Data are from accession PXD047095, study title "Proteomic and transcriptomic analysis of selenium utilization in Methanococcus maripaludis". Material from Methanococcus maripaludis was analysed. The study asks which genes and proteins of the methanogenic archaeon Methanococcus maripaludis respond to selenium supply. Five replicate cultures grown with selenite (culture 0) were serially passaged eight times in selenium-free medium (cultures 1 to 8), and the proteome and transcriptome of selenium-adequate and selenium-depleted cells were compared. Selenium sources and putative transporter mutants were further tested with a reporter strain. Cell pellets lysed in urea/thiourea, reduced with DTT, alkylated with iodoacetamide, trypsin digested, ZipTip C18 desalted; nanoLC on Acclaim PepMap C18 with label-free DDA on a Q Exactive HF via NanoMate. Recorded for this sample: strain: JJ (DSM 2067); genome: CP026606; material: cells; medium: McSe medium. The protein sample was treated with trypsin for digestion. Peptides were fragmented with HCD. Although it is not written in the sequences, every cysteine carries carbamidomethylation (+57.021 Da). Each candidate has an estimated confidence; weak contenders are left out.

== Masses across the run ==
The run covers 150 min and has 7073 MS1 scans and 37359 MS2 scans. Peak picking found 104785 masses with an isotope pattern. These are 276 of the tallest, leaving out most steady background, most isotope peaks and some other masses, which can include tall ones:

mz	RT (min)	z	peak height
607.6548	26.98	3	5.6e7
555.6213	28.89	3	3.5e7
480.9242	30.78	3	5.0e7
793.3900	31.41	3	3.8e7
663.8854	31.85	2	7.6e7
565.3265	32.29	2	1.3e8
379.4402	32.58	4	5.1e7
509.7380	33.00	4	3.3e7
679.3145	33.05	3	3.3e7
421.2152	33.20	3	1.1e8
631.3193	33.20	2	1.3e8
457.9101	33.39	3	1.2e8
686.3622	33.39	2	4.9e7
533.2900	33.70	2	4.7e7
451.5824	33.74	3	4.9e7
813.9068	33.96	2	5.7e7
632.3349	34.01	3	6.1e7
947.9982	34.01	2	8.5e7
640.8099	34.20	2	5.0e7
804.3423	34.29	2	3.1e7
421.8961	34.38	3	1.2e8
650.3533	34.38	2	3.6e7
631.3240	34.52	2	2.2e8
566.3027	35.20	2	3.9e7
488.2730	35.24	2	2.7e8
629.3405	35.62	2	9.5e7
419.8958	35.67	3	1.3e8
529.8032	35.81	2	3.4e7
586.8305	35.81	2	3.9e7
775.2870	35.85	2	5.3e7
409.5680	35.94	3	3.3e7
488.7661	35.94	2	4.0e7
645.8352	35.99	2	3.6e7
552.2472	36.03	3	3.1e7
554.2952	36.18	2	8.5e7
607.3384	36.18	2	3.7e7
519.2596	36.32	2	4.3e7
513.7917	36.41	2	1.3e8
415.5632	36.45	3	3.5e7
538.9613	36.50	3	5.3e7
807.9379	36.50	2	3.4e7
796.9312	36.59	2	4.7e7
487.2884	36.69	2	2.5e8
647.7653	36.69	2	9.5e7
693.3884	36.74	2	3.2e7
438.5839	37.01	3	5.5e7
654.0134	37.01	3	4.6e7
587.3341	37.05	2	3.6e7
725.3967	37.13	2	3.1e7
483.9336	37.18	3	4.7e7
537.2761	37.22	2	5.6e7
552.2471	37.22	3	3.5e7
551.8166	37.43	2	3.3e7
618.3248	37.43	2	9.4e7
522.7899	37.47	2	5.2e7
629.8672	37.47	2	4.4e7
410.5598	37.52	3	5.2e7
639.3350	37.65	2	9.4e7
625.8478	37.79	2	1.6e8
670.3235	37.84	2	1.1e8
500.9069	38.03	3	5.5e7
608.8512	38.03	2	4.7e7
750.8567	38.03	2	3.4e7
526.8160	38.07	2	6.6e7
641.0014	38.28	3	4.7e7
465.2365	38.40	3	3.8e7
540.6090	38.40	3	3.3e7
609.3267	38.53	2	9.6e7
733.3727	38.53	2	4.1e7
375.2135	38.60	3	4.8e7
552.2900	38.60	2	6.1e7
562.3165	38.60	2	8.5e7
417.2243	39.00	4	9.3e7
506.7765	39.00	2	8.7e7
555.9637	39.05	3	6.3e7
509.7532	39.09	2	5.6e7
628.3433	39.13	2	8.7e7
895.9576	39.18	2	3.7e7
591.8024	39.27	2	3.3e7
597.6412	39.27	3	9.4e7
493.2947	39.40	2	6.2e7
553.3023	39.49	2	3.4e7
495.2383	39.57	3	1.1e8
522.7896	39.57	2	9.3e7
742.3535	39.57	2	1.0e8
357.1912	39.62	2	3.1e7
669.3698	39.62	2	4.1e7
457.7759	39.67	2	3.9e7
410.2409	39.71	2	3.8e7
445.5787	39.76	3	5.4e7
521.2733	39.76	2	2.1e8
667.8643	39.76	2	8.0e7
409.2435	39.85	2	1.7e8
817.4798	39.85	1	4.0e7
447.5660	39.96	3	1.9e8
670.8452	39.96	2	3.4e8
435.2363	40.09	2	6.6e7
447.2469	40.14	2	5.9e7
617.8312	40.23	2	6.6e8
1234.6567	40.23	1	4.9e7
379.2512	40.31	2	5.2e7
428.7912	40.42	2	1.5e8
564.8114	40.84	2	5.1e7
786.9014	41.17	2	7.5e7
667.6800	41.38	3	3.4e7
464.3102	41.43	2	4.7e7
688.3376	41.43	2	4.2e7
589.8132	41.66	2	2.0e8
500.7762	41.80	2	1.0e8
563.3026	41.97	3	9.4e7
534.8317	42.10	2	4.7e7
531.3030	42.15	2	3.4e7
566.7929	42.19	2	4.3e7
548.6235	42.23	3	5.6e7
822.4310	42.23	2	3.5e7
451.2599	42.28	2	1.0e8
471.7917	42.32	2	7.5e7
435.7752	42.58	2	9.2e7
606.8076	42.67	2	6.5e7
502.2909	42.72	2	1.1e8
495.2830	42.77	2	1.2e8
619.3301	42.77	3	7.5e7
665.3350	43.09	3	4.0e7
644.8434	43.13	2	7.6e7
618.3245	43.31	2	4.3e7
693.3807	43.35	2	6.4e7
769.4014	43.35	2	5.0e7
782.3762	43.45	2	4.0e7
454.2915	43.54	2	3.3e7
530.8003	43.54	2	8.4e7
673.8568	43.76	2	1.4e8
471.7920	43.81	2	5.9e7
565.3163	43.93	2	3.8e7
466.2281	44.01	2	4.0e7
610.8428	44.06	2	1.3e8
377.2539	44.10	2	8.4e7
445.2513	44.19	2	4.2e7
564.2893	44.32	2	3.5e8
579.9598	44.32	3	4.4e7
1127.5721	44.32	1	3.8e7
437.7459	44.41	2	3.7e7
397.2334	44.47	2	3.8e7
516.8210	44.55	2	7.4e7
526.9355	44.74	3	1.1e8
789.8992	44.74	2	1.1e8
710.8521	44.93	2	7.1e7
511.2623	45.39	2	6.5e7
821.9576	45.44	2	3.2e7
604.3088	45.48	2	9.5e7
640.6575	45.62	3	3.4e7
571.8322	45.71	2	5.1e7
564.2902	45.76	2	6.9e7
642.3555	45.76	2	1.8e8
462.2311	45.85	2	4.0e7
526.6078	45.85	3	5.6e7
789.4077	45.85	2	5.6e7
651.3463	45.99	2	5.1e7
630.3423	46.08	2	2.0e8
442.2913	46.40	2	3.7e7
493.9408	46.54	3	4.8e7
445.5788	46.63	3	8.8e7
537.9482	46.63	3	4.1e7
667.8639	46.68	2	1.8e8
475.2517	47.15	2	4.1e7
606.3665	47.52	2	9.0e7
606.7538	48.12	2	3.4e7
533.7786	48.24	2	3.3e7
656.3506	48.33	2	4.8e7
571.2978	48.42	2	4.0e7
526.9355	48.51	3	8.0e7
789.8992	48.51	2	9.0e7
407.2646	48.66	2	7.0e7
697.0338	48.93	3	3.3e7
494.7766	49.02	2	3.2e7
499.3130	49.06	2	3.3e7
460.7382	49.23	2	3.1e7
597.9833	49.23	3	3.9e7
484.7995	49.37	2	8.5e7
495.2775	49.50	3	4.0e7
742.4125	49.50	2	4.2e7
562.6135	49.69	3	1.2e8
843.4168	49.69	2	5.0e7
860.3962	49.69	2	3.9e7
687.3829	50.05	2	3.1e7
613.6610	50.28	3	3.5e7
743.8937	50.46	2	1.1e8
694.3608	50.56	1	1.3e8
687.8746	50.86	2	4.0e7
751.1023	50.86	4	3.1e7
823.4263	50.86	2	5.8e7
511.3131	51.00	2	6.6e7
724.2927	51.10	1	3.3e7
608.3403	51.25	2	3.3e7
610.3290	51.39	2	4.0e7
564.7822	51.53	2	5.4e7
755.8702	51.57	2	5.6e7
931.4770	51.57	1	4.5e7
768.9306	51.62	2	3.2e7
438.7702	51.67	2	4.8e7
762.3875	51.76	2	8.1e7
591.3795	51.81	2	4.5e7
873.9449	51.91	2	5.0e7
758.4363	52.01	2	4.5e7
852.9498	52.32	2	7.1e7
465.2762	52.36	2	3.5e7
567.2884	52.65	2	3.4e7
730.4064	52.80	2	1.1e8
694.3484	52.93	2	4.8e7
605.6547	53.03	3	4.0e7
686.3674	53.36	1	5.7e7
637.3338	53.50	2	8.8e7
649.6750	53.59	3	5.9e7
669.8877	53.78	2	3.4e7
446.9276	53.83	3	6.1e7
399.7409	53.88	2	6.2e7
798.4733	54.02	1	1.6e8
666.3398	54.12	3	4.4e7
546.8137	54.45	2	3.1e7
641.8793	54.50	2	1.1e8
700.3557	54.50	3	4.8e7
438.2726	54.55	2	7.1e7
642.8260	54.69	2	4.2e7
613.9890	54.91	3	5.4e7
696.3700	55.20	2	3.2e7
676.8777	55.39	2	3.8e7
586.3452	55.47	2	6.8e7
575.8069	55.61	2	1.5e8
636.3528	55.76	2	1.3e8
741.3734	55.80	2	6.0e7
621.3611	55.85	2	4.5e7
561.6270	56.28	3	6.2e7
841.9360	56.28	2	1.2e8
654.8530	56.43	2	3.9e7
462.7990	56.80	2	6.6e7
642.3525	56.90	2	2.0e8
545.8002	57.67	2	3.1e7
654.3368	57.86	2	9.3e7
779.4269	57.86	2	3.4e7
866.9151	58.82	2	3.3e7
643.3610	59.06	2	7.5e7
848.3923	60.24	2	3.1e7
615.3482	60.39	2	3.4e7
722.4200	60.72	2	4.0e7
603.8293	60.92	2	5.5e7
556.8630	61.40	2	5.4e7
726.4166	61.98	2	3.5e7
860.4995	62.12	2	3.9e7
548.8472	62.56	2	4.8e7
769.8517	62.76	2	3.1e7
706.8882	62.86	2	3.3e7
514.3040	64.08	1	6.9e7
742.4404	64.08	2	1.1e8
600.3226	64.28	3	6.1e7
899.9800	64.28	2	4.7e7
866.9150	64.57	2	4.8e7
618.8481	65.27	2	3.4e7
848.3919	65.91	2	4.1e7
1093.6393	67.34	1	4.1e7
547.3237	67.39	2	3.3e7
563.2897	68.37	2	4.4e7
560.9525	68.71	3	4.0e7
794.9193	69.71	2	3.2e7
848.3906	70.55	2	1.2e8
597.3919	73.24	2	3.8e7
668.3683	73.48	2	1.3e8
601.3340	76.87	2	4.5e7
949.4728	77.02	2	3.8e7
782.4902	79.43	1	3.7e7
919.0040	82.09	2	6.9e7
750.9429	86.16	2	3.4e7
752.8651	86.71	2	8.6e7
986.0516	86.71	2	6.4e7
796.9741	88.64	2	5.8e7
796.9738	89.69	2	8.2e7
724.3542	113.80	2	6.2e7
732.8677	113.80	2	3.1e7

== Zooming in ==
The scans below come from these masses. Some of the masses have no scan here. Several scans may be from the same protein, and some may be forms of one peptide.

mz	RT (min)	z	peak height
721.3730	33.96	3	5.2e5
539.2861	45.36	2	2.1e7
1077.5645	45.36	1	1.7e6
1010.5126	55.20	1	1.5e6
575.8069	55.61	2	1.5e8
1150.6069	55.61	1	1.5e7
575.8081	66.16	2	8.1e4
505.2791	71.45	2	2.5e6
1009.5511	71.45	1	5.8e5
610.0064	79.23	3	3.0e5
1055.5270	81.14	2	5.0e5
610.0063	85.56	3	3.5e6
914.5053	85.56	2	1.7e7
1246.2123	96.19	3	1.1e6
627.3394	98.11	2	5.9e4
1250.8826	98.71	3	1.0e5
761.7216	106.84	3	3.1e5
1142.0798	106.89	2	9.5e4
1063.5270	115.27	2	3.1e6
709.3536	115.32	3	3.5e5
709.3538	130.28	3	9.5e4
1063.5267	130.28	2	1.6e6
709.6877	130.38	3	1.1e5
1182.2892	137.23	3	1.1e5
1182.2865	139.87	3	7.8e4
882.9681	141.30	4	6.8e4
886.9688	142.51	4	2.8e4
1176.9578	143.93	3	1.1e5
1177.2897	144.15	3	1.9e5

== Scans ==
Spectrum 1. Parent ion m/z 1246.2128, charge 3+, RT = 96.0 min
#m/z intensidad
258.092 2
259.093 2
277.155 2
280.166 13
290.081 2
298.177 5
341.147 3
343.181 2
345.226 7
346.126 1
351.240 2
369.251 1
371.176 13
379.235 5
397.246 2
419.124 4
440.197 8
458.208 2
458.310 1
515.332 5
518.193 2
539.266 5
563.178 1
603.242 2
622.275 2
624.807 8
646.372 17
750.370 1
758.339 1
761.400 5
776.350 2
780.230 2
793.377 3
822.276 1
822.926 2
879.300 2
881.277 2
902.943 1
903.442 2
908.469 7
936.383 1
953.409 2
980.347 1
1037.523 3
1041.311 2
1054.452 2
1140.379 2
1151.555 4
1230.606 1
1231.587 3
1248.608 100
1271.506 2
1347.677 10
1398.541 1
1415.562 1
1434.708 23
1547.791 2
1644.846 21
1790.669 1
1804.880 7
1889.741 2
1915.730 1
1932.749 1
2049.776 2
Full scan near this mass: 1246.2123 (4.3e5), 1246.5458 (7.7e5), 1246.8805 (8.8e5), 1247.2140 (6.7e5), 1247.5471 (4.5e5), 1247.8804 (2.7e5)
Likeliest peptide: YLSEEK(carb)CTGCGSCEEVCPISVPNEFDMGIGLR
Probability correct: 0.90
Identified fragments:
mz,ion
258.092,int(CP)
259.093,int(EE)
277.155,b2
280.166,int(PIS-H2O)
290.081,int(CE)
298.177,int(PIS)
341.147,int(PNE)
345.226,y3
346.126,int(SEE)
371.176,int(CPI)
397.246,int(PISV)
419.124,int(CEE)
458.208,int(CPIS)
458.310,y4
515.332,y5
518.193,int(CEEV)
603.242,int(PNEFD)
622.275,b5
624.807,y11++
646.372,y6
761.400,y7
776.350,b6-NH3
793.377,b6
822.926,y15++
902.943,y16++
903.442,y16++ M+1
908.469,y8
936.383,b7-NH3
953.409,b7
1054.452,b8
1151.555,y10
1230.606,y11-H2O
1231.587,y11-NH3
1248.608,y11
1271.506,b10
1347.677,y12
1398.541,b12-NH3
1415.562,b12
1434.708,y13
1547.791,y14
1644.846,y15
1804.880,y16
1915.730,b16-NH3
1932.749,b16

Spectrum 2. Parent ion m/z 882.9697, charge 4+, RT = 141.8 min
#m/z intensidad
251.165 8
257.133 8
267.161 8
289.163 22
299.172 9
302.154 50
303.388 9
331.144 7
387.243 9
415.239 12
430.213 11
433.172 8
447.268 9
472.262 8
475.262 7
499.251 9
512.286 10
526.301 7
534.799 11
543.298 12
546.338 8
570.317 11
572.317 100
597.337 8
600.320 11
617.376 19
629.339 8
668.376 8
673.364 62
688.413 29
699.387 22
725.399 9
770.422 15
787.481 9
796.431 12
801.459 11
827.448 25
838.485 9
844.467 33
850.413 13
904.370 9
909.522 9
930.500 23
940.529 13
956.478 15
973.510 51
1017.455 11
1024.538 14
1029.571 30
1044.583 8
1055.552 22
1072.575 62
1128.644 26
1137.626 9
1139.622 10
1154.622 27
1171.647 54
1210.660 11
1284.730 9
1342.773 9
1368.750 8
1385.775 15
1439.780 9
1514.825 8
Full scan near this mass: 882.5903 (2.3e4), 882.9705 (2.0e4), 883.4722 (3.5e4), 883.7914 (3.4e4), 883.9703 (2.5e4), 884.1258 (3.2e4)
Likeliest peptide: AMVIGAGVAGIQAALDLGDAGYETIVVEK(carb)TPSVGGR
Probability correct: 0.90
Identified fragments:
mz,ion
289.163,y3
299.172,int(GIQ)
302.154,b3
387.243,a4
415.239,b4
472.262,b5
475.262,y5
499.251,int(EK(carb)TP)
543.298,b6
572.317,y6
600.320,b7
673.364,y7
699.387,b8
770.422,b9
827.448,b10
844.467,y8
940.529,b11
956.478,y9-NH3
973.510,y9
1055.552,y10-NH3
1072.575,y10
1139.622,b13
1154.622,y11-NH3
1171.647,y11
1210.660,b14
1284.730,y12
1368.750,y13-NH3
1385.775,y13
1514.825,y14

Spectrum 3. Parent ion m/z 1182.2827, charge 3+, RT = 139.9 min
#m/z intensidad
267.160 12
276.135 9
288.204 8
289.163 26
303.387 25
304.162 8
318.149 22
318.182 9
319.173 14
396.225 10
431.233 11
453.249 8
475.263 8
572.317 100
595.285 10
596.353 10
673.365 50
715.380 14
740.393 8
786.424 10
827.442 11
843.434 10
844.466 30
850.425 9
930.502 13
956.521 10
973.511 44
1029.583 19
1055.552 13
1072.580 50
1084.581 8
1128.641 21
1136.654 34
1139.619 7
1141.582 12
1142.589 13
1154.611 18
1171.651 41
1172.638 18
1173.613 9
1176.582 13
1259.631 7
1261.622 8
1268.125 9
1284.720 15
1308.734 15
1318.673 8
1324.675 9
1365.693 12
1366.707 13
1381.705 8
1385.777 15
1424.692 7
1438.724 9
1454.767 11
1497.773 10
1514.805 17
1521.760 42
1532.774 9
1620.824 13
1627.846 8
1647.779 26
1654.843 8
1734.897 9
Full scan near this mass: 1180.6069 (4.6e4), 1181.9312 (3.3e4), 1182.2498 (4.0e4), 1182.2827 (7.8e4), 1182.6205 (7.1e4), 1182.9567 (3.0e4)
Compared with scan 2, the neutral mass is about 15.98 Da heavier. Shared peaks include that scan's y7, y8, y9, y10, y11, y12, y13 and y14. Shifted by that mass: that scan's b8 to 715.380, b10 to 843.434, b11 to 956.521.
Likeliest peptide: AM(ox)VIGAGVAGIQAALDLGDAGYETIVVEK(carb)TPSVGGR
Probability correct: 0.90
Identified fragments:
mz,ion
289.163,y3
318.149,b3
431.233,b4
475.263,y5
572.317,y6
673.365,y7
715.380,b8
786.424,b9
827.442,y8-NH3
843.434,b10
844.466,y8
956.521,b11
973.511,y9
1055.552,y10-NH3
1072.580,y10
1084.581,b12
1154.611,y11-NH3
1171.651,y11
1284.720,y12
1385.777,y13
1454.767,b16
1497.773,y14-NH3
1514.805,y14
1734.897,y16

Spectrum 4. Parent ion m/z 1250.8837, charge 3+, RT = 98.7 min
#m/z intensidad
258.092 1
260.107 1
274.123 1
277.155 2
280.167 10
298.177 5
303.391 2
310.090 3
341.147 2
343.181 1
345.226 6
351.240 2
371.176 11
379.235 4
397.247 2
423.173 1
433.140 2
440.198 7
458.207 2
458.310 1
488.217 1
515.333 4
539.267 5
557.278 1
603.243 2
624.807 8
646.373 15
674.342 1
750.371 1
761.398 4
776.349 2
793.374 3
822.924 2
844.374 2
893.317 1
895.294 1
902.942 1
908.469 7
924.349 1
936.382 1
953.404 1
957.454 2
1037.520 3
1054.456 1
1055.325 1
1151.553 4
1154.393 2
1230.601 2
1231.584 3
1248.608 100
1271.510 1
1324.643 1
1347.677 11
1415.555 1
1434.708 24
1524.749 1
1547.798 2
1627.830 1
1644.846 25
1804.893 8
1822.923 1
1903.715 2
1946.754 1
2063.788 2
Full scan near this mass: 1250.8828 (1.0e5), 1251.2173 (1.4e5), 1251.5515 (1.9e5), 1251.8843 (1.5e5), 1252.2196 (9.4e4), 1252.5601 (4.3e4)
Likeliest peptide: unidentified

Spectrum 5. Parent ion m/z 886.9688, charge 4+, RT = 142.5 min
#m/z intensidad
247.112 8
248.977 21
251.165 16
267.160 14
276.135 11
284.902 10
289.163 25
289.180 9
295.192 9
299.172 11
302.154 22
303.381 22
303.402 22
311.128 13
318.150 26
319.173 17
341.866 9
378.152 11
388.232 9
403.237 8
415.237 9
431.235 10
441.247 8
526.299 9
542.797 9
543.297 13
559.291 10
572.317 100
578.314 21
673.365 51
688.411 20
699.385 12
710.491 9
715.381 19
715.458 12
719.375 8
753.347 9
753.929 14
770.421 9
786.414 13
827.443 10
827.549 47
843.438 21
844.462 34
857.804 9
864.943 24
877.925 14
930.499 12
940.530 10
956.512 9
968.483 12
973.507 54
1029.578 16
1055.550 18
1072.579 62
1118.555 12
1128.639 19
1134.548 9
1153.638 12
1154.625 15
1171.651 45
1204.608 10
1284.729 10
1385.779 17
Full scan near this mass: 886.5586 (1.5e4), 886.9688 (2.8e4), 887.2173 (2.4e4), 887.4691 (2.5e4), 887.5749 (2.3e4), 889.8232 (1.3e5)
Likeliest peptide: AM(ox)VIGAGVAGIQAALDLGDAGYETIVVEK(carb)TPSVGGR
Probability correct: 0.40
Identified fragments:
mz,ion
247.112,int(M(ox)V)
289.163,y3
299.172,int(GIQ)
318.150,b3
388.232,y4
403.237,a4
431.235,b4
559.291,b6
572.317,y6
673.365,y7
715.381,b8
786.414,b9
827.443,y8-NH3
843.438,b10
844.462,y8
973.507,y9
1055.550,y10-NH3
1072.579,y10
1153.638,y11-H2O
1154.625,y11-NH3
1171.651,y11
1284.729,y12
1385.779,y13

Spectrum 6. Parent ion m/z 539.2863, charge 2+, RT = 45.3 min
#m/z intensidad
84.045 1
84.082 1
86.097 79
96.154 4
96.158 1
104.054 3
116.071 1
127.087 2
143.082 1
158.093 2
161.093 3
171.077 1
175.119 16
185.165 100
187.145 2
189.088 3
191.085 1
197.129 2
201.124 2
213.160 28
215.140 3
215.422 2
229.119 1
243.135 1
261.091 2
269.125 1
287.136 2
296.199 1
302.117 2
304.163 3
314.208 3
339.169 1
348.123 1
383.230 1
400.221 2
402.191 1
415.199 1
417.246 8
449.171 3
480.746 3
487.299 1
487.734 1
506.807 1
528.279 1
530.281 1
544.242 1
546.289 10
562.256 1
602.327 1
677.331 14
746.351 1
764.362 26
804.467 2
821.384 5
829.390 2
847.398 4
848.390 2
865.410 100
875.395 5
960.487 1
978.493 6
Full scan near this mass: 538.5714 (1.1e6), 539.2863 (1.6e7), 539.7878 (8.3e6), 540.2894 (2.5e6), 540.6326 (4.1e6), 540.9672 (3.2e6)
Likeliest peptide: VITSMELER
Probability correct: 0.99
Identified fragments:
mz,ion
84.045,Imm-E-H2O
86.097,Imm-L/I
104.054,Imm-M
158.093,y1-NH3
161.093,int(TS-CO)
171.077,int(TS-H2O)
175.119,y1
185.165,a2
187.145,int(IT-CO)
189.088,int(TS)
197.129,int(IT-H2O)
213.160,b2
215.140,int(IT)
243.135,int(EL)
261.091,int(ME)
287.136,y2-NH3
296.199,b3-H2O
304.163,y2
314.208,b3
339.169,y5++
348.123,int(SME)
383.230,b4-H2O
400.221,y3-NH3
417.246,y3
449.171,int(TSME)
480.746,y8-H2O++
528.279,y4-H2O
530.281,precursor-H2O++
546.289,y4
677.331,y5
746.351,y6-H2O
764.362,y6
847.398,y7-H2O
848.390,y7-NH3
865.410,y7
960.487,y8-H2O
978.493,y8

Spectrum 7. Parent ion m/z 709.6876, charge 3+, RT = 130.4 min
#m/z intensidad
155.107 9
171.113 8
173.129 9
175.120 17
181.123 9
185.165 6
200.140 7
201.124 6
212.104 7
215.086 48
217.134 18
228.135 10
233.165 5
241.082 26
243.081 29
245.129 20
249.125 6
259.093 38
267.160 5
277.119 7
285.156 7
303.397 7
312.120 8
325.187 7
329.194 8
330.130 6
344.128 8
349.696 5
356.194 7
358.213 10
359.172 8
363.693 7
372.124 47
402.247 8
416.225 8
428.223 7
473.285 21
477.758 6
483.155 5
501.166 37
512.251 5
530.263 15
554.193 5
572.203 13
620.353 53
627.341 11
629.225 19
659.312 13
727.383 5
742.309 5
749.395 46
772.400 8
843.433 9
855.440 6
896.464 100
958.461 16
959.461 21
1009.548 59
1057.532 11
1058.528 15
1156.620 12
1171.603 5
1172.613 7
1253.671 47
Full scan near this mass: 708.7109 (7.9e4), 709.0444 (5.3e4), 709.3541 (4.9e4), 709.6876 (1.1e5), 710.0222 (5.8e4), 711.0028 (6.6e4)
Likeliest peptide: CVEEAGLNPFLFEFANIR at M+1
Probability correct: 0.99
Identified fragments:
mz,ion
175.120,y1
285.156,int(GLN)
312.120,int(EEA-H2O)
325.187,int(LNP)
330.130,int(EEA)
356.194,int(AGLN)
358.213,int(PFL)
359.172,int(NPF)
402.247,y3
473.285,y4
620.353,y5
627.341,y10++
749.395,y6
896.464,y7
1009.548,y8
1156.620,y9
1253.671,y10

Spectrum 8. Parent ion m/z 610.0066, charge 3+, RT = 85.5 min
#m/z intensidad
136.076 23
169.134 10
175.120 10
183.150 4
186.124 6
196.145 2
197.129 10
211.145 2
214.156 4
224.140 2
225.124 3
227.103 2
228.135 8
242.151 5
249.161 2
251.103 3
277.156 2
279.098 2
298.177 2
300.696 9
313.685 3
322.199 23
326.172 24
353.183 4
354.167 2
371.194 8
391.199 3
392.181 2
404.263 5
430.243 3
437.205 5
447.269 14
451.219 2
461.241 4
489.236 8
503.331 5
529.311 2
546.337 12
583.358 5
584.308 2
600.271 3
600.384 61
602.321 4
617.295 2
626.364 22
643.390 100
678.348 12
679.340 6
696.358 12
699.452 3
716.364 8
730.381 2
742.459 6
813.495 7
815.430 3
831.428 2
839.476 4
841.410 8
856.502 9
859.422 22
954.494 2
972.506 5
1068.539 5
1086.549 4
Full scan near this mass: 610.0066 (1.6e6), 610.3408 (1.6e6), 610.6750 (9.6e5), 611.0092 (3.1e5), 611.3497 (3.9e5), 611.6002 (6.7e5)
Likeliest peptide: QLEPLDYLNVPVTK(carb)R
Probability correct: 0.90
Identified fragments:
mz,ion
136.076,Imm-Y
169.134,int(VP-CO)
175.120,y1
183.150,int(PL-CO)
197.129,int(VP)
211.145,int(PL)
214.156,a2
224.140,y3++
225.124,b2-NH3
227.103,int(EP)
228.135,int(LN)
242.151,b2
249.161,int(YL-CO)
251.103,int(DY-CO)
277.156,int(YL)
279.098,int(DY)
298.177,int(PVT)
313.685,y5-NH3++
322.199,y5++
326.172,int(PLD)
353.183,b3-H2O
354.167,b3-NH3
371.194,b3
391.199,int(YLN)
392.181,int(LDY)
430.243,y3-NH3
447.269,y3
451.219,b4-NH3
489.236,int(PLDY)
529.311,y4-NH3
546.337,y4
602.321,int(PLDYL)
626.364,y5-NH3
643.390,y5
678.348,b6-H2O
696.358,b6
716.364,int(PLDYLN)
742.459,y6
831.428,a7
839.476,y7-NH3
841.410,b7-H2O
856.502,y7
859.422,b7
954.494,b8-H2O
972.506,b8
1068.539,b9-H2O
1086.549,b9

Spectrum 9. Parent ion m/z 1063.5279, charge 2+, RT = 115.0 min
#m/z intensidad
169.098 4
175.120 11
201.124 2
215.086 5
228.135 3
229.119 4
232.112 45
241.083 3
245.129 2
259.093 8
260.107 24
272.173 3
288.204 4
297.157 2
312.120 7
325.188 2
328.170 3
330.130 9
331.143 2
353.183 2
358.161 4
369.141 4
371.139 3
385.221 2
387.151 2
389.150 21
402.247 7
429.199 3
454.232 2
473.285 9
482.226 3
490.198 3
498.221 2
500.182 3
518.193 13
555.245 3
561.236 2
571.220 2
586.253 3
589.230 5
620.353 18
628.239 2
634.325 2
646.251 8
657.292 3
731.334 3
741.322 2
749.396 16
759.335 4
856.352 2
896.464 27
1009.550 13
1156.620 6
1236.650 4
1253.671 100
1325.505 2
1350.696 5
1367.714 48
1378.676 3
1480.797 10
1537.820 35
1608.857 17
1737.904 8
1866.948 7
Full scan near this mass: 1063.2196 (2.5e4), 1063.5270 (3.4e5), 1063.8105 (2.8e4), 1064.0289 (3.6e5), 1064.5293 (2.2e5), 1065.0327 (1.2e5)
Likeliest peptide: CVEEAGLNPFLFEFANIR
Probability correct: 0.99
Identified fragments:
mz,ion
175.120,y1
201.124,int(VE-CO)
228.135,int(LN)
229.119,int(VE)
232.112,a2
241.083,int(EE-H2O)
245.129,int(PF)
259.093,int(EE)
260.107,b2
288.204,y2
312.120,int(EEA-H2O)
325.188,int(LNP)
330.130,int(EEA)
358.161,int(VEE)
371.139,b3-H2O
385.221,y3-NH3
387.151,int(EEAG)
389.150,b3
402.247,y3
429.199,int(VEEA)
473.285,y4
490.198,a4
500.182,b4-H2O
518.193,b4
561.236,a5
571.220,b5-H2O
589.230,b5
620.353,y5
628.239,b6-H2O
634.325,int(PFLFE)
646.251,b6
741.322,b7-H2O
749.396,y6
759.335,b7
856.352,b8-NH3
896.464,y7
1009.550,y8
1156.620,y9
1236.650,y10-NH3
1253.671,y10
1350.696,y11-NH3
1367.714,y11
1480.797,y12
1537.820,y13
1608.857,y14
1737.904,y15
1866.948,y16

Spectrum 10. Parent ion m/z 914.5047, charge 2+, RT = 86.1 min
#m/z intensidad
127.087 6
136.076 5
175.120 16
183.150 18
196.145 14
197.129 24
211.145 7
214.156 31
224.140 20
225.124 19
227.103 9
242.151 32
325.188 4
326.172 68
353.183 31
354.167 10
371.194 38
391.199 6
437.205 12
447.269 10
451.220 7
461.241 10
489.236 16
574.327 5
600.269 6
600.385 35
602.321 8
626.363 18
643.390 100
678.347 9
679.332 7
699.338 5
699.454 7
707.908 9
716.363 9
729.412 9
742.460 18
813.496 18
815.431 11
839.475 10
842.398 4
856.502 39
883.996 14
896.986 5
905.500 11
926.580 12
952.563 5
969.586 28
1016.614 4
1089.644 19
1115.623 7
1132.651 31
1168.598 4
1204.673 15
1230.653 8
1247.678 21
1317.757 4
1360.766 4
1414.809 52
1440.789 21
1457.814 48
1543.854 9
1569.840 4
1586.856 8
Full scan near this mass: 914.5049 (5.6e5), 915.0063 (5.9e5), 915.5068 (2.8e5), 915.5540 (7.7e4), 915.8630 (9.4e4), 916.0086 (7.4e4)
The same neutral mass as scan 8, in a different charge state. Recurring here: scan 8's b2, b3, y1, y3, y5, y6 and y7.
Likeliest peptide: QLEPLDYLNVPVTK(carb)R
Probability correct: 0.85
Identified fragments:
mz,ion
136.076,Imm-Y
175.120,y1
183.150,int(PL-CO)
197.129,int(VP)
211.145,int(PL)
214.156,a2
224.140,b2-H2O
225.124,b2-NH3
227.103,int(EP)
242.151,b2
326.172,int(PLD)
353.183,b3-H2O
354.167,b3-NH3
371.194,b3
391.199,int(YLN)
447.269,y3
451.220,b4-NH3
489.236,int(PLDY)
602.321,int(PLDYL)
626.363,y5-NH3
643.390,y5
678.347,b6-H2O
679.332,b6-NH3
716.363,int(PLDYLN)
729.412,y12++
742.460,y6
839.475,y7-NH3
842.398,b7-NH3
856.502,y7
905.500,precursor-H2O++
952.563,y8-NH3
969.586,y8
1115.623,y9-NH3
1132.651,y9
1168.598,b10-NH3
1230.653,y10-NH3
1247.678,y10
1360.766,y11
1440.789,y12-NH3
1457.814,y12
1569.840,y13-NH3
1586.856,y13

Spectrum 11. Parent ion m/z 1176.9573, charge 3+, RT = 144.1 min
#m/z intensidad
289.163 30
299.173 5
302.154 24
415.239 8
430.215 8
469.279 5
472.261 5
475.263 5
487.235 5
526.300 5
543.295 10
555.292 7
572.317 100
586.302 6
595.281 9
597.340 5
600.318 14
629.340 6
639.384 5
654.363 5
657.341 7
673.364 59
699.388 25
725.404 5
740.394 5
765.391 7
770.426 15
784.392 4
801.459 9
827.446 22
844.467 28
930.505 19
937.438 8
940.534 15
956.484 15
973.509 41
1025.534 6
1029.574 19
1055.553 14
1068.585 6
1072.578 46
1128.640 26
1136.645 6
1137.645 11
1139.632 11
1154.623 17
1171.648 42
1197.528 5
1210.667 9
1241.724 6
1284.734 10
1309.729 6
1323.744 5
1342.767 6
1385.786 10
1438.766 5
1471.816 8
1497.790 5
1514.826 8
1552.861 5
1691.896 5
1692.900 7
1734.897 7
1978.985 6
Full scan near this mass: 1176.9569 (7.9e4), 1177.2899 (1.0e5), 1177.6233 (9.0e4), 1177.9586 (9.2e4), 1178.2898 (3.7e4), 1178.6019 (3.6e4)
The same neutral mass as scan 2, in a different charge state, but 2 min later. Recurring here: that scan's y7, y8, y9, y10, y11, y12, y13 and y14.
Likeliest peptide: AMVIGAGVAGIQAALDLGDAGYETIVVEK(carb)TPSVGGR
Probability correct: 0.90
Identified fragments:
mz,ion
289.163,y3
299.173,int(GIQ)
302.154,b3
415.239,b4
472.261,b5
475.263,y5
543.295,b6
555.292,y6-NH3
572.317,y6
600.318,b7
673.364,y7
699.388,b8
770.426,b9
827.446,b10
844.467,y8
940.534,b11
956.484,y9-NH3
973.509,y9
1055.553,y10-NH3
1068.585,b12
1072.578,y10
1139.632,b13
1154.623,y11-NH3
1171.648,y11
1210.667,b14
1284.734,y12
1323.744,b15
1385.786,y13
1438.766,b16
1497.790,y14-NH3
1514.826,y14
1734.897,y16

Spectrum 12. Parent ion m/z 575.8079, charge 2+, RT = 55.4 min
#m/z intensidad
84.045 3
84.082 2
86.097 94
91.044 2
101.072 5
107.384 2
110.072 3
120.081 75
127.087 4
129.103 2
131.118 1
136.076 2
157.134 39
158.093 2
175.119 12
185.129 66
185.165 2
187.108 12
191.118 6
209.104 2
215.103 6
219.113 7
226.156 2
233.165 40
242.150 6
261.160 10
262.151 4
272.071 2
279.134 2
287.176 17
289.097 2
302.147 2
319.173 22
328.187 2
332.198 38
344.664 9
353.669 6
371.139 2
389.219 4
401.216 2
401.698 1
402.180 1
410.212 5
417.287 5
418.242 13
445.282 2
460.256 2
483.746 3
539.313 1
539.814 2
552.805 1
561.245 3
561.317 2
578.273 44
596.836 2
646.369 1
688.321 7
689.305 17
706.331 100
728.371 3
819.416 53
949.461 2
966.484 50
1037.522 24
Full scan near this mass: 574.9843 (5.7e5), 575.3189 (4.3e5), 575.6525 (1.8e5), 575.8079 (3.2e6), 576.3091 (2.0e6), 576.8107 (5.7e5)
Likeliest peptide: IAFIQCVGSR
Probability correct: 0.99
Identified fragments:
mz,ion
84.045,Imm-Q-NH3
86.097,Imm-L/I
101.072,Imm-Q
120.081,Imm-F
157.134,a2
158.093,y1-NH3
175.119,y1
185.129,b2
191.118,int(AF-CO)
219.113,int(AF)
233.165,int(FI-CO)
242.150,int(IQ)
261.160,int(FI)
262.151,y2
289.097,int(QC)
302.147,y3-NH3
319.173,y3
332.198,b3
344.664,y6-H2O++
353.669,y6++
389.219,int(FIQ)
401.216,y4-NH3
401.698,y7-NH3++
402.180,int(IQC)
410.212,y7++
417.287,a4
418.242,y4
445.282,b4
460.256,int(AFIQ)
483.746,y8++
561.245,y5-NH3
578.273,y5
688.321,y6-H2O
689.305,y6-NH3
706.331,y6
819.416,y7
949.461,y8-NH3
966.484,y8
1037.522,y9

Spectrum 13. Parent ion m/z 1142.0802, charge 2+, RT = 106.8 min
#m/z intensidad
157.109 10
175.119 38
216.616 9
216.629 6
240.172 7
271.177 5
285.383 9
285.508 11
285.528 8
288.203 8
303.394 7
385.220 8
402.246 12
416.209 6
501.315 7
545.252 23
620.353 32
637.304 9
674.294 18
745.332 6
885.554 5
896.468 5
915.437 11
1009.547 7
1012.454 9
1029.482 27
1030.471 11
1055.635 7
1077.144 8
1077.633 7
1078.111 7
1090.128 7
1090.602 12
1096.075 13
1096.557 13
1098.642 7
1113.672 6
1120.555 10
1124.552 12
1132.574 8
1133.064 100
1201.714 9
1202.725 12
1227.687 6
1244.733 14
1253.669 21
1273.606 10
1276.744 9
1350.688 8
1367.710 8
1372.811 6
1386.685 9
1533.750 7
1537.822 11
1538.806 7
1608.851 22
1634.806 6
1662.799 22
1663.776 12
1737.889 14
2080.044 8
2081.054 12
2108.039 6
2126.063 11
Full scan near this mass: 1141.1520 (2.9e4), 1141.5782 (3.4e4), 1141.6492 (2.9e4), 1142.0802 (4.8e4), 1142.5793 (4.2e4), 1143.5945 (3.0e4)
Likeliest peptide: RCVEEAGLNPFLFEFANIR at M+1
Probability correct: 0.99
Identified fragments:
mz,ion
157.109,y1-H2O
175.119,y1
271.177,y2-NH3
288.203,y2
385.220,y3-NH3
402.246,y3
416.209,b3
545.252,b4
620.353,y5
637.304,b11++
674.294,b5
745.332,b6
896.468,y7
915.437,b8
1009.547,y8
1012.454,b9-NH3
1029.482,b9
1132.574,precursor-H2O++
1133.064,precursor-NH3++
1253.669,y10
1273.606,b11
1350.688,y11-NH3
1367.710,y11
1386.685,b12
1533.750,b13
1537.822,y13
1608.851,y14
1634.806,a14
1662.799,b14
1737.889,y15
2080.044,a18
2081.054,a18 M+1
2108.039,b18

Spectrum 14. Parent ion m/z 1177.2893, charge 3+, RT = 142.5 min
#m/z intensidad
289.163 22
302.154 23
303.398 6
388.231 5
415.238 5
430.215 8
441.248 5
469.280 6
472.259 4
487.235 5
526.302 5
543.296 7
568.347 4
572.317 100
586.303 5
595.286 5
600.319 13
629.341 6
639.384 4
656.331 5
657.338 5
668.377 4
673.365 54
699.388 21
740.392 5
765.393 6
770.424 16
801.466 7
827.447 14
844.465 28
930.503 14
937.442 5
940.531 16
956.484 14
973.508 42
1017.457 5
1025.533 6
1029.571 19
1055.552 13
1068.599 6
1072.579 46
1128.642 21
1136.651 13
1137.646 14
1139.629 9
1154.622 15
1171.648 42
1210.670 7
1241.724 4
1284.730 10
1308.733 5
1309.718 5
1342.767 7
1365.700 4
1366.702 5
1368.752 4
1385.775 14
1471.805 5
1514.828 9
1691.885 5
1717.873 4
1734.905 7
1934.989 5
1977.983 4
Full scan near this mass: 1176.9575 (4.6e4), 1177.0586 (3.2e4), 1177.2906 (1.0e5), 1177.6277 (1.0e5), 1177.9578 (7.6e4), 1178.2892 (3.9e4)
Likeliest peptide: unassigned

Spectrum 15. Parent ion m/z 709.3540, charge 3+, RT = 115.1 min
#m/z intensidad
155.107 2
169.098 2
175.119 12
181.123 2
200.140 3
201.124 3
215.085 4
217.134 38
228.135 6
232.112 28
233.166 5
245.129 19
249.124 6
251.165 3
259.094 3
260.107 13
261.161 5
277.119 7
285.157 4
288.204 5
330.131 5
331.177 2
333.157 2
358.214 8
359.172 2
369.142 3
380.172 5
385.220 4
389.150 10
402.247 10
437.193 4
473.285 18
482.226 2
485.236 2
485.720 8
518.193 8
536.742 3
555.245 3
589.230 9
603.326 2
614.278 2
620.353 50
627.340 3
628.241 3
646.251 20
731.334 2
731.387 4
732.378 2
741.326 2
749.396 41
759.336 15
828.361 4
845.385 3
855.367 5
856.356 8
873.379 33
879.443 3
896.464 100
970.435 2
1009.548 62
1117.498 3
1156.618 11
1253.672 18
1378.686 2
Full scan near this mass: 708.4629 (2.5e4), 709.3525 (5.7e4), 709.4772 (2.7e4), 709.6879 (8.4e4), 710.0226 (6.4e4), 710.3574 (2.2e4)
The same neutral mass as scan 9, at another charge and at about the same time. The peaks in common include scan 9's y3, y4, y5, y6, y7, y8, y9 and y10.
Likeliest peptide: CVEEAGLNPFLFEFANIR
Probability correct: 0.99
Identified fragments:
mz,ion
175.119,y1
200.140,int(LN-CO)
217.134,int(PF-CO)
228.135,int(LN)
232.112,a2
233.166,int(FL-CO)
245.129,int(PF)
249.124,int(FE-CO)
259.094,int(EE)
260.107,b2
261.161,int(FL)
277.119,int(FE)
285.157,int(GLN)
288.204,y2
330.131,int(EEA)
333.157,int(FAN)
358.214,int(PFL)
359.172,int(NPF)
385.220,y3-NH3
389.150,b3
402.247,y3
473.285,y4
518.193,b4
589.230,b5
603.326,y5-NH3
620.353,y5
627.340,y10++
628.241,b6-H2O
646.251,b6
731.387,y6-H2O
741.326,b7-H2O
749.396,y6
759.336,b7
845.385,a8
855.367,b8-H2O
856.356,b8-NH3
873.379,b8
879.443,y7-NH3
896.464,y7
970.435,b9
1009.548,y8
1117.498,b10
1156.618,y9
1253.672,y10

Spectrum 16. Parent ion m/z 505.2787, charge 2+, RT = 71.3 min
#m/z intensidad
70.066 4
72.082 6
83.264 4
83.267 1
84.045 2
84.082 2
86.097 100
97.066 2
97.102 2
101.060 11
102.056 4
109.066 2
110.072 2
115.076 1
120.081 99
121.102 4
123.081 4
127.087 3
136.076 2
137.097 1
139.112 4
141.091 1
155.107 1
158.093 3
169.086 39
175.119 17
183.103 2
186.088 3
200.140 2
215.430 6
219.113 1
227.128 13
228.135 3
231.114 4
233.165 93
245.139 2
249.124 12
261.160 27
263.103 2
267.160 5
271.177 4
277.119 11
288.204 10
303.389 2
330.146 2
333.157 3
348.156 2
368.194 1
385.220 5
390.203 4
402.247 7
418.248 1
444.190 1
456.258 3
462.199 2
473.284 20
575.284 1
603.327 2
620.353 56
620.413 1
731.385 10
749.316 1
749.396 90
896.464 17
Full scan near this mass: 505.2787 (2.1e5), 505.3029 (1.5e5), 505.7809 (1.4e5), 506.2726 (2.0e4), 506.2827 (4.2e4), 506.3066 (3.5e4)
Against scan 15, the neutral mass is about 1116.50 Da lighter. Recurring here: scan 15's y1, y2, y3, y4, y5, y6 and y7.
Likeliest peptide: LFEFANIR
Probability correct: 0.99
Identified fragments:
mz,ion
84.045,Imm-E-H2O
86.097,Imm-L/I
102.056,Imm-E
120.081,Imm-F
158.093,y1-NH3
175.119,y1
186.088,int(AN)
200.140,int(NI-CO)
219.113,int(FA)
228.135,int(NI)
233.165,a2
249.124,int(FE-CO)
261.160,b2
271.177,y2-NH3
277.119,int(FE)
288.204,y2
330.146,int(EFA-H2O)
333.157,int(FAN)
348.156,int(EFA)
385.220,y3-NH3
390.203,b3
402.247,y3
456.258,y4-NH3
462.199,int(EFAN)
473.284,y4
603.327,y5-NH3
620.353,y5
731.385,y6-H2O
749.396,y6
896.464,y7

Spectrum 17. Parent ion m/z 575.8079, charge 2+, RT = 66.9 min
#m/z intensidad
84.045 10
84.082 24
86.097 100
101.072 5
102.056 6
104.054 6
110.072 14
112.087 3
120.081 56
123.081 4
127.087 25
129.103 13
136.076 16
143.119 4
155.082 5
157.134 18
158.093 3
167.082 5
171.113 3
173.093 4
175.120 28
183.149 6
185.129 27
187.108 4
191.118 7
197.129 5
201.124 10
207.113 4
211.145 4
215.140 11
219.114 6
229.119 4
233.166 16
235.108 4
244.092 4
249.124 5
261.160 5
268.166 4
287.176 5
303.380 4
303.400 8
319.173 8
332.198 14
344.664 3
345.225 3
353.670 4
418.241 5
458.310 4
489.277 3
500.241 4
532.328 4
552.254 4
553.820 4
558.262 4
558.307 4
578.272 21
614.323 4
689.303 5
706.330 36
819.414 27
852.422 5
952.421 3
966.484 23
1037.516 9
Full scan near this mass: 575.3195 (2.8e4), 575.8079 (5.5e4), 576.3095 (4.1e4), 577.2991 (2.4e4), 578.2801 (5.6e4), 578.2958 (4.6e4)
Same precursor as scan 12, but 11 min later. Shared peaks include that scan's y3, y4, y5, y6, y6++, y7, y8 and y9.
Likeliest peptide: IAFIQCVGSR
Probability correct: 0.99
Identified fragments:
mz,ion
84.045,Imm-Q-NH3
86.097,Imm-L/I
101.072,Imm-Q
112.087,Imm-R-NH3
120.081,Imm-F
157.134,a2
158.093,y1-NH3
175.120,y1
185.129,b2
191.118,int(AF-CO)
219.114,int(AF)
233.166,int(FI-CO)
261.160,int(FI)
319.173,y3
332.198,b3
344.664,y6-H2O++
353.670,y6++
418.241,y4
578.272,y5
689.303,y6-NH3
706.330,y6
819.414,y7
966.484,y8
1037.516,y9

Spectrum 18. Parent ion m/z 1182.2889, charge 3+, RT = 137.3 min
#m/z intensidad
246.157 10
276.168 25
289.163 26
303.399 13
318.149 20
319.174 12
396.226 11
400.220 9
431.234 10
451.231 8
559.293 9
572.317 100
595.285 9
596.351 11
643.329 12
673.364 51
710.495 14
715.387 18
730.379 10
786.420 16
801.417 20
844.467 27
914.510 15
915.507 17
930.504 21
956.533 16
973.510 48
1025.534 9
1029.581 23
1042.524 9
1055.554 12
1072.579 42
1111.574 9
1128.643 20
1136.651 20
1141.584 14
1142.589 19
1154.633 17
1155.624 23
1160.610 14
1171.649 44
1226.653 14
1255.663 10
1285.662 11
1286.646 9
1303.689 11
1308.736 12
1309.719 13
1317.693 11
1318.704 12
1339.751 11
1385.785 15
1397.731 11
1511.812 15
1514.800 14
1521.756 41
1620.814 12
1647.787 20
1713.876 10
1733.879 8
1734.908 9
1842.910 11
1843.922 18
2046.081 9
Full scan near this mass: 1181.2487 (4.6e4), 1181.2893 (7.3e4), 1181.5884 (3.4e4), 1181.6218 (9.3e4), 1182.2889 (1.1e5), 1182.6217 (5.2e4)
Same precursor as scan 3, but 3 min earlier. Shared peaks include that scan's y6, y7, y8, y9, y10, y11, y13 and y16.
Likeliest peptide: AM(ox)VIGAGVAGIQAALDLGDAGYETIVVEK(carb)TPSVGGR
Probability correct: 0.90
Identified fragments:
mz,ion
289.163,y3
318.149,b3
400.220,int(VEK(carb))
431.234,b4
559.293,b6
572.317,y6
673.364,y7
715.387,b8
786.420,b9
844.467,y8
956.533,b11
973.510,y9
1055.554,y10-NH3
1072.579,y10
1155.624,b13
1171.649,y11
1226.653,b14
1286.646,y25-NH3++
1339.751,b15
1385.785,y13
1734.908,y16

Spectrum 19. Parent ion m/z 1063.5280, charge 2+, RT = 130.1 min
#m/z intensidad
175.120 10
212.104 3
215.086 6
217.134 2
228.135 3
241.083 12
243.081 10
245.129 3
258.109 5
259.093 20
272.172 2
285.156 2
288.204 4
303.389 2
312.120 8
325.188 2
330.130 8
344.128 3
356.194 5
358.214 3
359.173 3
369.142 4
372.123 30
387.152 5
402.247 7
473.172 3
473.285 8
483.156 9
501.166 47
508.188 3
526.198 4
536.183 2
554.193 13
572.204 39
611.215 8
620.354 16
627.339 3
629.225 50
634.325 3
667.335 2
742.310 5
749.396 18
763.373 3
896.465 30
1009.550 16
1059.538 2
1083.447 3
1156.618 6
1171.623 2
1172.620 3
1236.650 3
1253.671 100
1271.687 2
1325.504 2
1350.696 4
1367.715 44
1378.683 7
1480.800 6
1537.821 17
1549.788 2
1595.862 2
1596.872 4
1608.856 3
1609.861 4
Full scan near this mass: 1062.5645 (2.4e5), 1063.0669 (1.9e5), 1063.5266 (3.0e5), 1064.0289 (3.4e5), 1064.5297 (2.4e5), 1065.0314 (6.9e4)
The same precursor as scan 9, but 15 min later. Recurring here: that scan's y7, y8, y9, y10, y11, y12, y13 and y14.
Likeliest peptide: CVEEAGLNPFLFEFANIR
Probability correct: 0.99
Identified fragments:
mz,ion
175.120,y1
212.104,int(NP)
217.134,int(PF-CO)
228.135,int(LN)
241.083,int(EE-H2O)
245.129,int(PF)
258.109,int(EAG)
259.093,int(EE)
285.156,int(GLN)
288.204,y2
312.120,int(EEA-H2O)
325.188,int(LNP)
330.130,int(EEA)
356.194,int(AGLN)
358.214,int(PFL)
359.173,int(NPF)
387.152,int(EEAG)
402.247,y3
473.285,y4
620.354,y5
627.339,y10++
634.325,int(PFLFE)
749.396,y6
896.465,y7
1009.550,y8
1156.618,y9
1236.650,y10-NH3
1253.671,y10
1350.696,y11-NH3
1367.715,y11
1480.800,y12
1537.821,y13
1608.856,y14
1609.861,y14 M+1

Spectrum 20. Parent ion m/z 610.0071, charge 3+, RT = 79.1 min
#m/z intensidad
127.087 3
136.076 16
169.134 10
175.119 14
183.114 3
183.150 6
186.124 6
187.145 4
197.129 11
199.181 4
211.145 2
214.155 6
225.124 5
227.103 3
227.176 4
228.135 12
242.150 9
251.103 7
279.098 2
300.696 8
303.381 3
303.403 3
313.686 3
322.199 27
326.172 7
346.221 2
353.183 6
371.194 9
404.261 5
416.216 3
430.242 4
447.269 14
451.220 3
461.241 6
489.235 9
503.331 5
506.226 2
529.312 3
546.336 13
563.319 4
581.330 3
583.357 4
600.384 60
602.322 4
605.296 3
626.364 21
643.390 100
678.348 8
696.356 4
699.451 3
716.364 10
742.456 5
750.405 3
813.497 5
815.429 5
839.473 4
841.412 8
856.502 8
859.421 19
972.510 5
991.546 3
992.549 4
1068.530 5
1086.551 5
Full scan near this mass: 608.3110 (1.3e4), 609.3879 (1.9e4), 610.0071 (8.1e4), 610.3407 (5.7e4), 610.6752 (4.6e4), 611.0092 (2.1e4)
Same precursor as scan 8, but 6 min earlier. The peaks in common include scan 8's b9, y1, y3, y4, y5, y5++, y6 and y7.
Likeliest peptide: QLEPLDYLNVPVTK(carb)R
Probability correct: 0.90
Identified fragments:
mz,ion
136.076,Imm-Y
169.134,int(VP-CO)
175.119,y1
183.150,int(PL-CO)
197.129,int(VP)
211.145,int(PL)
214.155,a2
225.124,b2-NH3
227.103,int(EP)
228.135,int(LN)
242.150,b2
251.103,int(DY-CO)
279.098,int(DY)
313.686,y5-NH3++
322.199,y5++
326.172,int(PLD)
346.221,y2
353.183,b3-H2O
371.194,b3
430.242,y3-NH3
447.269,y3
451.220,b4-NH3
489.235,int(PLDY)
506.226,int(DYLN)
529.312,y4-NH3
546.336,y4
563.319,b5-H2O
581.330,b5
602.322,int(PLDYL)
626.364,y5-NH3
643.390,y5
678.348,b6-H2O
696.356,b6
716.364,int(PLDYLN)
742.456,y6
839.473,y7-NH3
841.412,b7-H2O
856.502,y7
859.421,b7
972.510,b8
1068.530,b9-H2O
1086.551,b9

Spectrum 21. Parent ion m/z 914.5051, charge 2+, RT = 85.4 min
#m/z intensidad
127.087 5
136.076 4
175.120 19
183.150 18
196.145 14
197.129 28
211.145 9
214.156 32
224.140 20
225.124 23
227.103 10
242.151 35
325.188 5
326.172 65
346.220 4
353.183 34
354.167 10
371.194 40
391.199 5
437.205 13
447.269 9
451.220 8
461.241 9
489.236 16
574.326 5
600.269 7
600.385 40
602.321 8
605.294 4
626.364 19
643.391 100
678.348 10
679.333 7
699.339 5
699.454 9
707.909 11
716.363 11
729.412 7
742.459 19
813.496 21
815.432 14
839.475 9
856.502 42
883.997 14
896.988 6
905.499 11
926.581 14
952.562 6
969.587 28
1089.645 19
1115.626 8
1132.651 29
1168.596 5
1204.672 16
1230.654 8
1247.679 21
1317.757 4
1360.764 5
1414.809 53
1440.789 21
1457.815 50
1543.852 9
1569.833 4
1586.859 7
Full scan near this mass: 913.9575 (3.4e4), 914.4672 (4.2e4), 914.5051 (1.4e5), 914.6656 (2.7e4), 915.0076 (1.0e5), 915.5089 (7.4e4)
The same precursor as scan 10. Shared peaks include scan 10's y7, y8, y9, y10, y11, y12, y12++ and y13.
Likeliest peptide: QLEPLDYLNVPVTK(carb)R
Probability correct: 0.90
Identified fragments:
mz,ion
136.076,Imm-Y
175.120,y1
183.150,int(PL-CO)
197.129,int(VP)
211.145,int(PL)
214.156,a2
224.140,b2-H2O
225.124,b2-NH3
227.103,int(EP)
242.151,b2
326.172,int(PLD)
346.220,y2
353.183,b3-H2O
354.167,b3-NH3
371.194,b3
391.199,int(YLN)
447.269,y3
451.220,b4-NH3
489.236,int(PLDY)
602.321,int(PLDYL)
626.364,y5-NH3
643.391,y5
678.348,b6-H2O
679.333,b6-NH3
716.363,int(PLDYLN)
729.412,y12++
742.459,y6
839.475,y7-NH3
856.502,y7
905.499,precursor-H2O++
952.562,y8-NH3
969.587,y8
1115.626,y9-NH3
1132.651,y9
1168.596,b10-NH3
1230.654,y10-NH3
1247.679,y10
1360.764,y11
1440.789,y12-NH3
1457.815,y12
1569.833,y13-NH3
1586.859,y13

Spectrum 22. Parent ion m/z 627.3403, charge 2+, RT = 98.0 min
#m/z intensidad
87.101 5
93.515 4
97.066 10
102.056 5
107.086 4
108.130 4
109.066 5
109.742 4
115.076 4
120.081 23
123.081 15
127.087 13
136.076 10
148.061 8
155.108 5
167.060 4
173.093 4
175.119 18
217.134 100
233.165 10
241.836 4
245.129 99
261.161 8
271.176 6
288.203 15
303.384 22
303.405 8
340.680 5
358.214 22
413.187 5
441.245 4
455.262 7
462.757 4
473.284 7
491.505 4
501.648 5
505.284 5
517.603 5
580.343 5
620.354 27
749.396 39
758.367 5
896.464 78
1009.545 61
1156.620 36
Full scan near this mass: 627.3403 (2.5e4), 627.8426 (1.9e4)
Against scan 16, the neutral mass is about 244.12 Da heavier. Shared peaks include that scan's y1, y2, y4, y5, y6 and y7. Shifted by that mass: that scan's b2 to 505.284 (b4 here).
Likeliest peptide: PFLFEFANIR
Probability correct: 0.99
Identified fragments:
mz,ion
102.056,Imm-E
120.081,Imm-F
175.119,y1
217.134,a2
233.165,int(FL-CO)
245.129,b2
261.161,int(FL)
271.176,y2-NH3
288.203,y2
358.214,b3
473.284,y4
505.284,b4
620.354,y5
749.396,y6
896.464,y7
1009.545,y8
1156.620,y9

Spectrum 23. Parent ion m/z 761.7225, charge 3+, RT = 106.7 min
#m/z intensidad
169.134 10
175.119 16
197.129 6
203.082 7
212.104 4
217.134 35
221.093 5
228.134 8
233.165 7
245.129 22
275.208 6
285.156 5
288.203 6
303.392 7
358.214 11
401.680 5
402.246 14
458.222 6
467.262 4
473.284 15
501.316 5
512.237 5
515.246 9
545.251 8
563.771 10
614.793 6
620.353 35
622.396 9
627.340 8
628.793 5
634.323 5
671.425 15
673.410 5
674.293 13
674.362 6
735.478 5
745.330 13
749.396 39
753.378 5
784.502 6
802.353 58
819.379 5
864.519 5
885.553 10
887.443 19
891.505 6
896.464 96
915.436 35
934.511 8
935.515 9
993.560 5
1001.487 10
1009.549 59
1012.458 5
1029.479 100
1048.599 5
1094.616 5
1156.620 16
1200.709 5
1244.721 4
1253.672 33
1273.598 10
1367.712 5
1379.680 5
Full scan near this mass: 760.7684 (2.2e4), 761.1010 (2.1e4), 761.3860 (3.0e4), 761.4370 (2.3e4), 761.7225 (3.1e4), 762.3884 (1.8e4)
Likeliest peptide: RCVEEAGLNPFLFEFANIR at M+1
Probability correct: 0.99
Identified fragments:
mz,ion
175.119,y1
212.104,int(NP)
217.134,int(PF-CO)
228.134,int(LN)
245.129,int(PF)
285.156,int(GLN)
288.203,y2
358.214,int(PFL)
401.680,b7++
402.246,y3
458.222,b8++
473.284,y4
515.246,b9++
545.251,b4
563.771,b10++
620.353,y5
627.340,y10++
628.793,b11-NH3++
634.323,int(PFLFE)
674.293,b5
745.330,b6
749.396,y6
802.353,b7
887.443,a8
896.464,y7
915.436,b8
1001.487,a9
1009.549,y8
1012.458,b9-NH3
1029.479,b9
1156.620,y9
1253.672,y10
1273.598,b11
1367.712,y11

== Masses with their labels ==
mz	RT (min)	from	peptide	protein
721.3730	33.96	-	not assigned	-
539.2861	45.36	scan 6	VITSMELER	hdrA
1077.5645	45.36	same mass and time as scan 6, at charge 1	VITSMELER	hdrA
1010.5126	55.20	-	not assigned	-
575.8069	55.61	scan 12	IAFIQCVGSR	hdrA
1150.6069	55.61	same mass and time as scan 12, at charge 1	IAFIQCVGSR	hdrA
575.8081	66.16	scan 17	IAFIQCVGSR	hdrA
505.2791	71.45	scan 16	LFEFANIR	hdrA
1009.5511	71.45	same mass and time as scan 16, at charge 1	LFEFANIR	hdrA
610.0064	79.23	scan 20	QLEPLDYLNVPVTK(carb)R	hdrA
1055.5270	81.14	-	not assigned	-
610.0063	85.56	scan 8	QLEPLDYLNVPVTK(carb)R	hdrA
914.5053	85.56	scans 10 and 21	QLEPLDYLNVPVTK(carb)R	hdrA
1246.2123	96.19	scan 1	YLSEEK(carb)CTGCGSCEEVCPISVPNEFDMGIGLR	hdrA
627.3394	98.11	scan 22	PFLFEFANIR	hdrA
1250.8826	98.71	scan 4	not assigned	-
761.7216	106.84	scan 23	RCVEEAGLNPFLFEFANIR at M+1	hdrA
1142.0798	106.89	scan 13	RCVEEAGLNPFLFEFANIR at M+1	hdrA
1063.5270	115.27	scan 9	CVEEAGLNPFLFEFANIR	hdrA
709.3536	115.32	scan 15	CVEEAGLNPFLFEFANIR	hdrA
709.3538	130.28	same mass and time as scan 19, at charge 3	CVEEAGLNPFLFEFANIR	hdrA
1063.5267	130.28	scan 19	CVEEAGLNPFLFEFANIR	hdrA
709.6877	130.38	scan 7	CVEEAGLNPFLFEFANIR at M+1	hdrA
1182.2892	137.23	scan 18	AM(ox)VIGAGVAGIQAALDLGDAGYETIVVEK(carb)TPSVGGR	hdrA
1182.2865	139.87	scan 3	AM(ox)VIGAGVAGIQAALDLGDAGYETIVVEK(carb)TPSVGGR	hdrA
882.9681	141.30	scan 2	AMVIGAGVAGIQAALDLGDAGYETIVVEK(carb)TPSVGGR	hdrA
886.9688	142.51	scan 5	AM(ox)VIGAGVAGIQAALDLGDAGYETIVVEK(carb)TPSVGGR (only a guess)	hdrA, if the peptide is right
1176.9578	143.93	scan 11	AMVIGAGVAGIQAALDLGDAGYETIVVEK(carb)TPSVGGR	hdrA
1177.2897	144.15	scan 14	not assigned	-

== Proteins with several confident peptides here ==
- Scans 1, 2, 3, 6, 7, 8, 9, 10, 11, 12, 13, 15, 16, 17, 18, 19, 20, 21, 22 and 23: 9 peptides of CoB--CoM heterodisulfide reductase iron-sulfur subunit A (hdrA, A0A2L1C897). These scans cover residues 82-100, 131-181, 240-271, 349-357 and 381-390 of its 654 residues. Scan 5 may belong here too.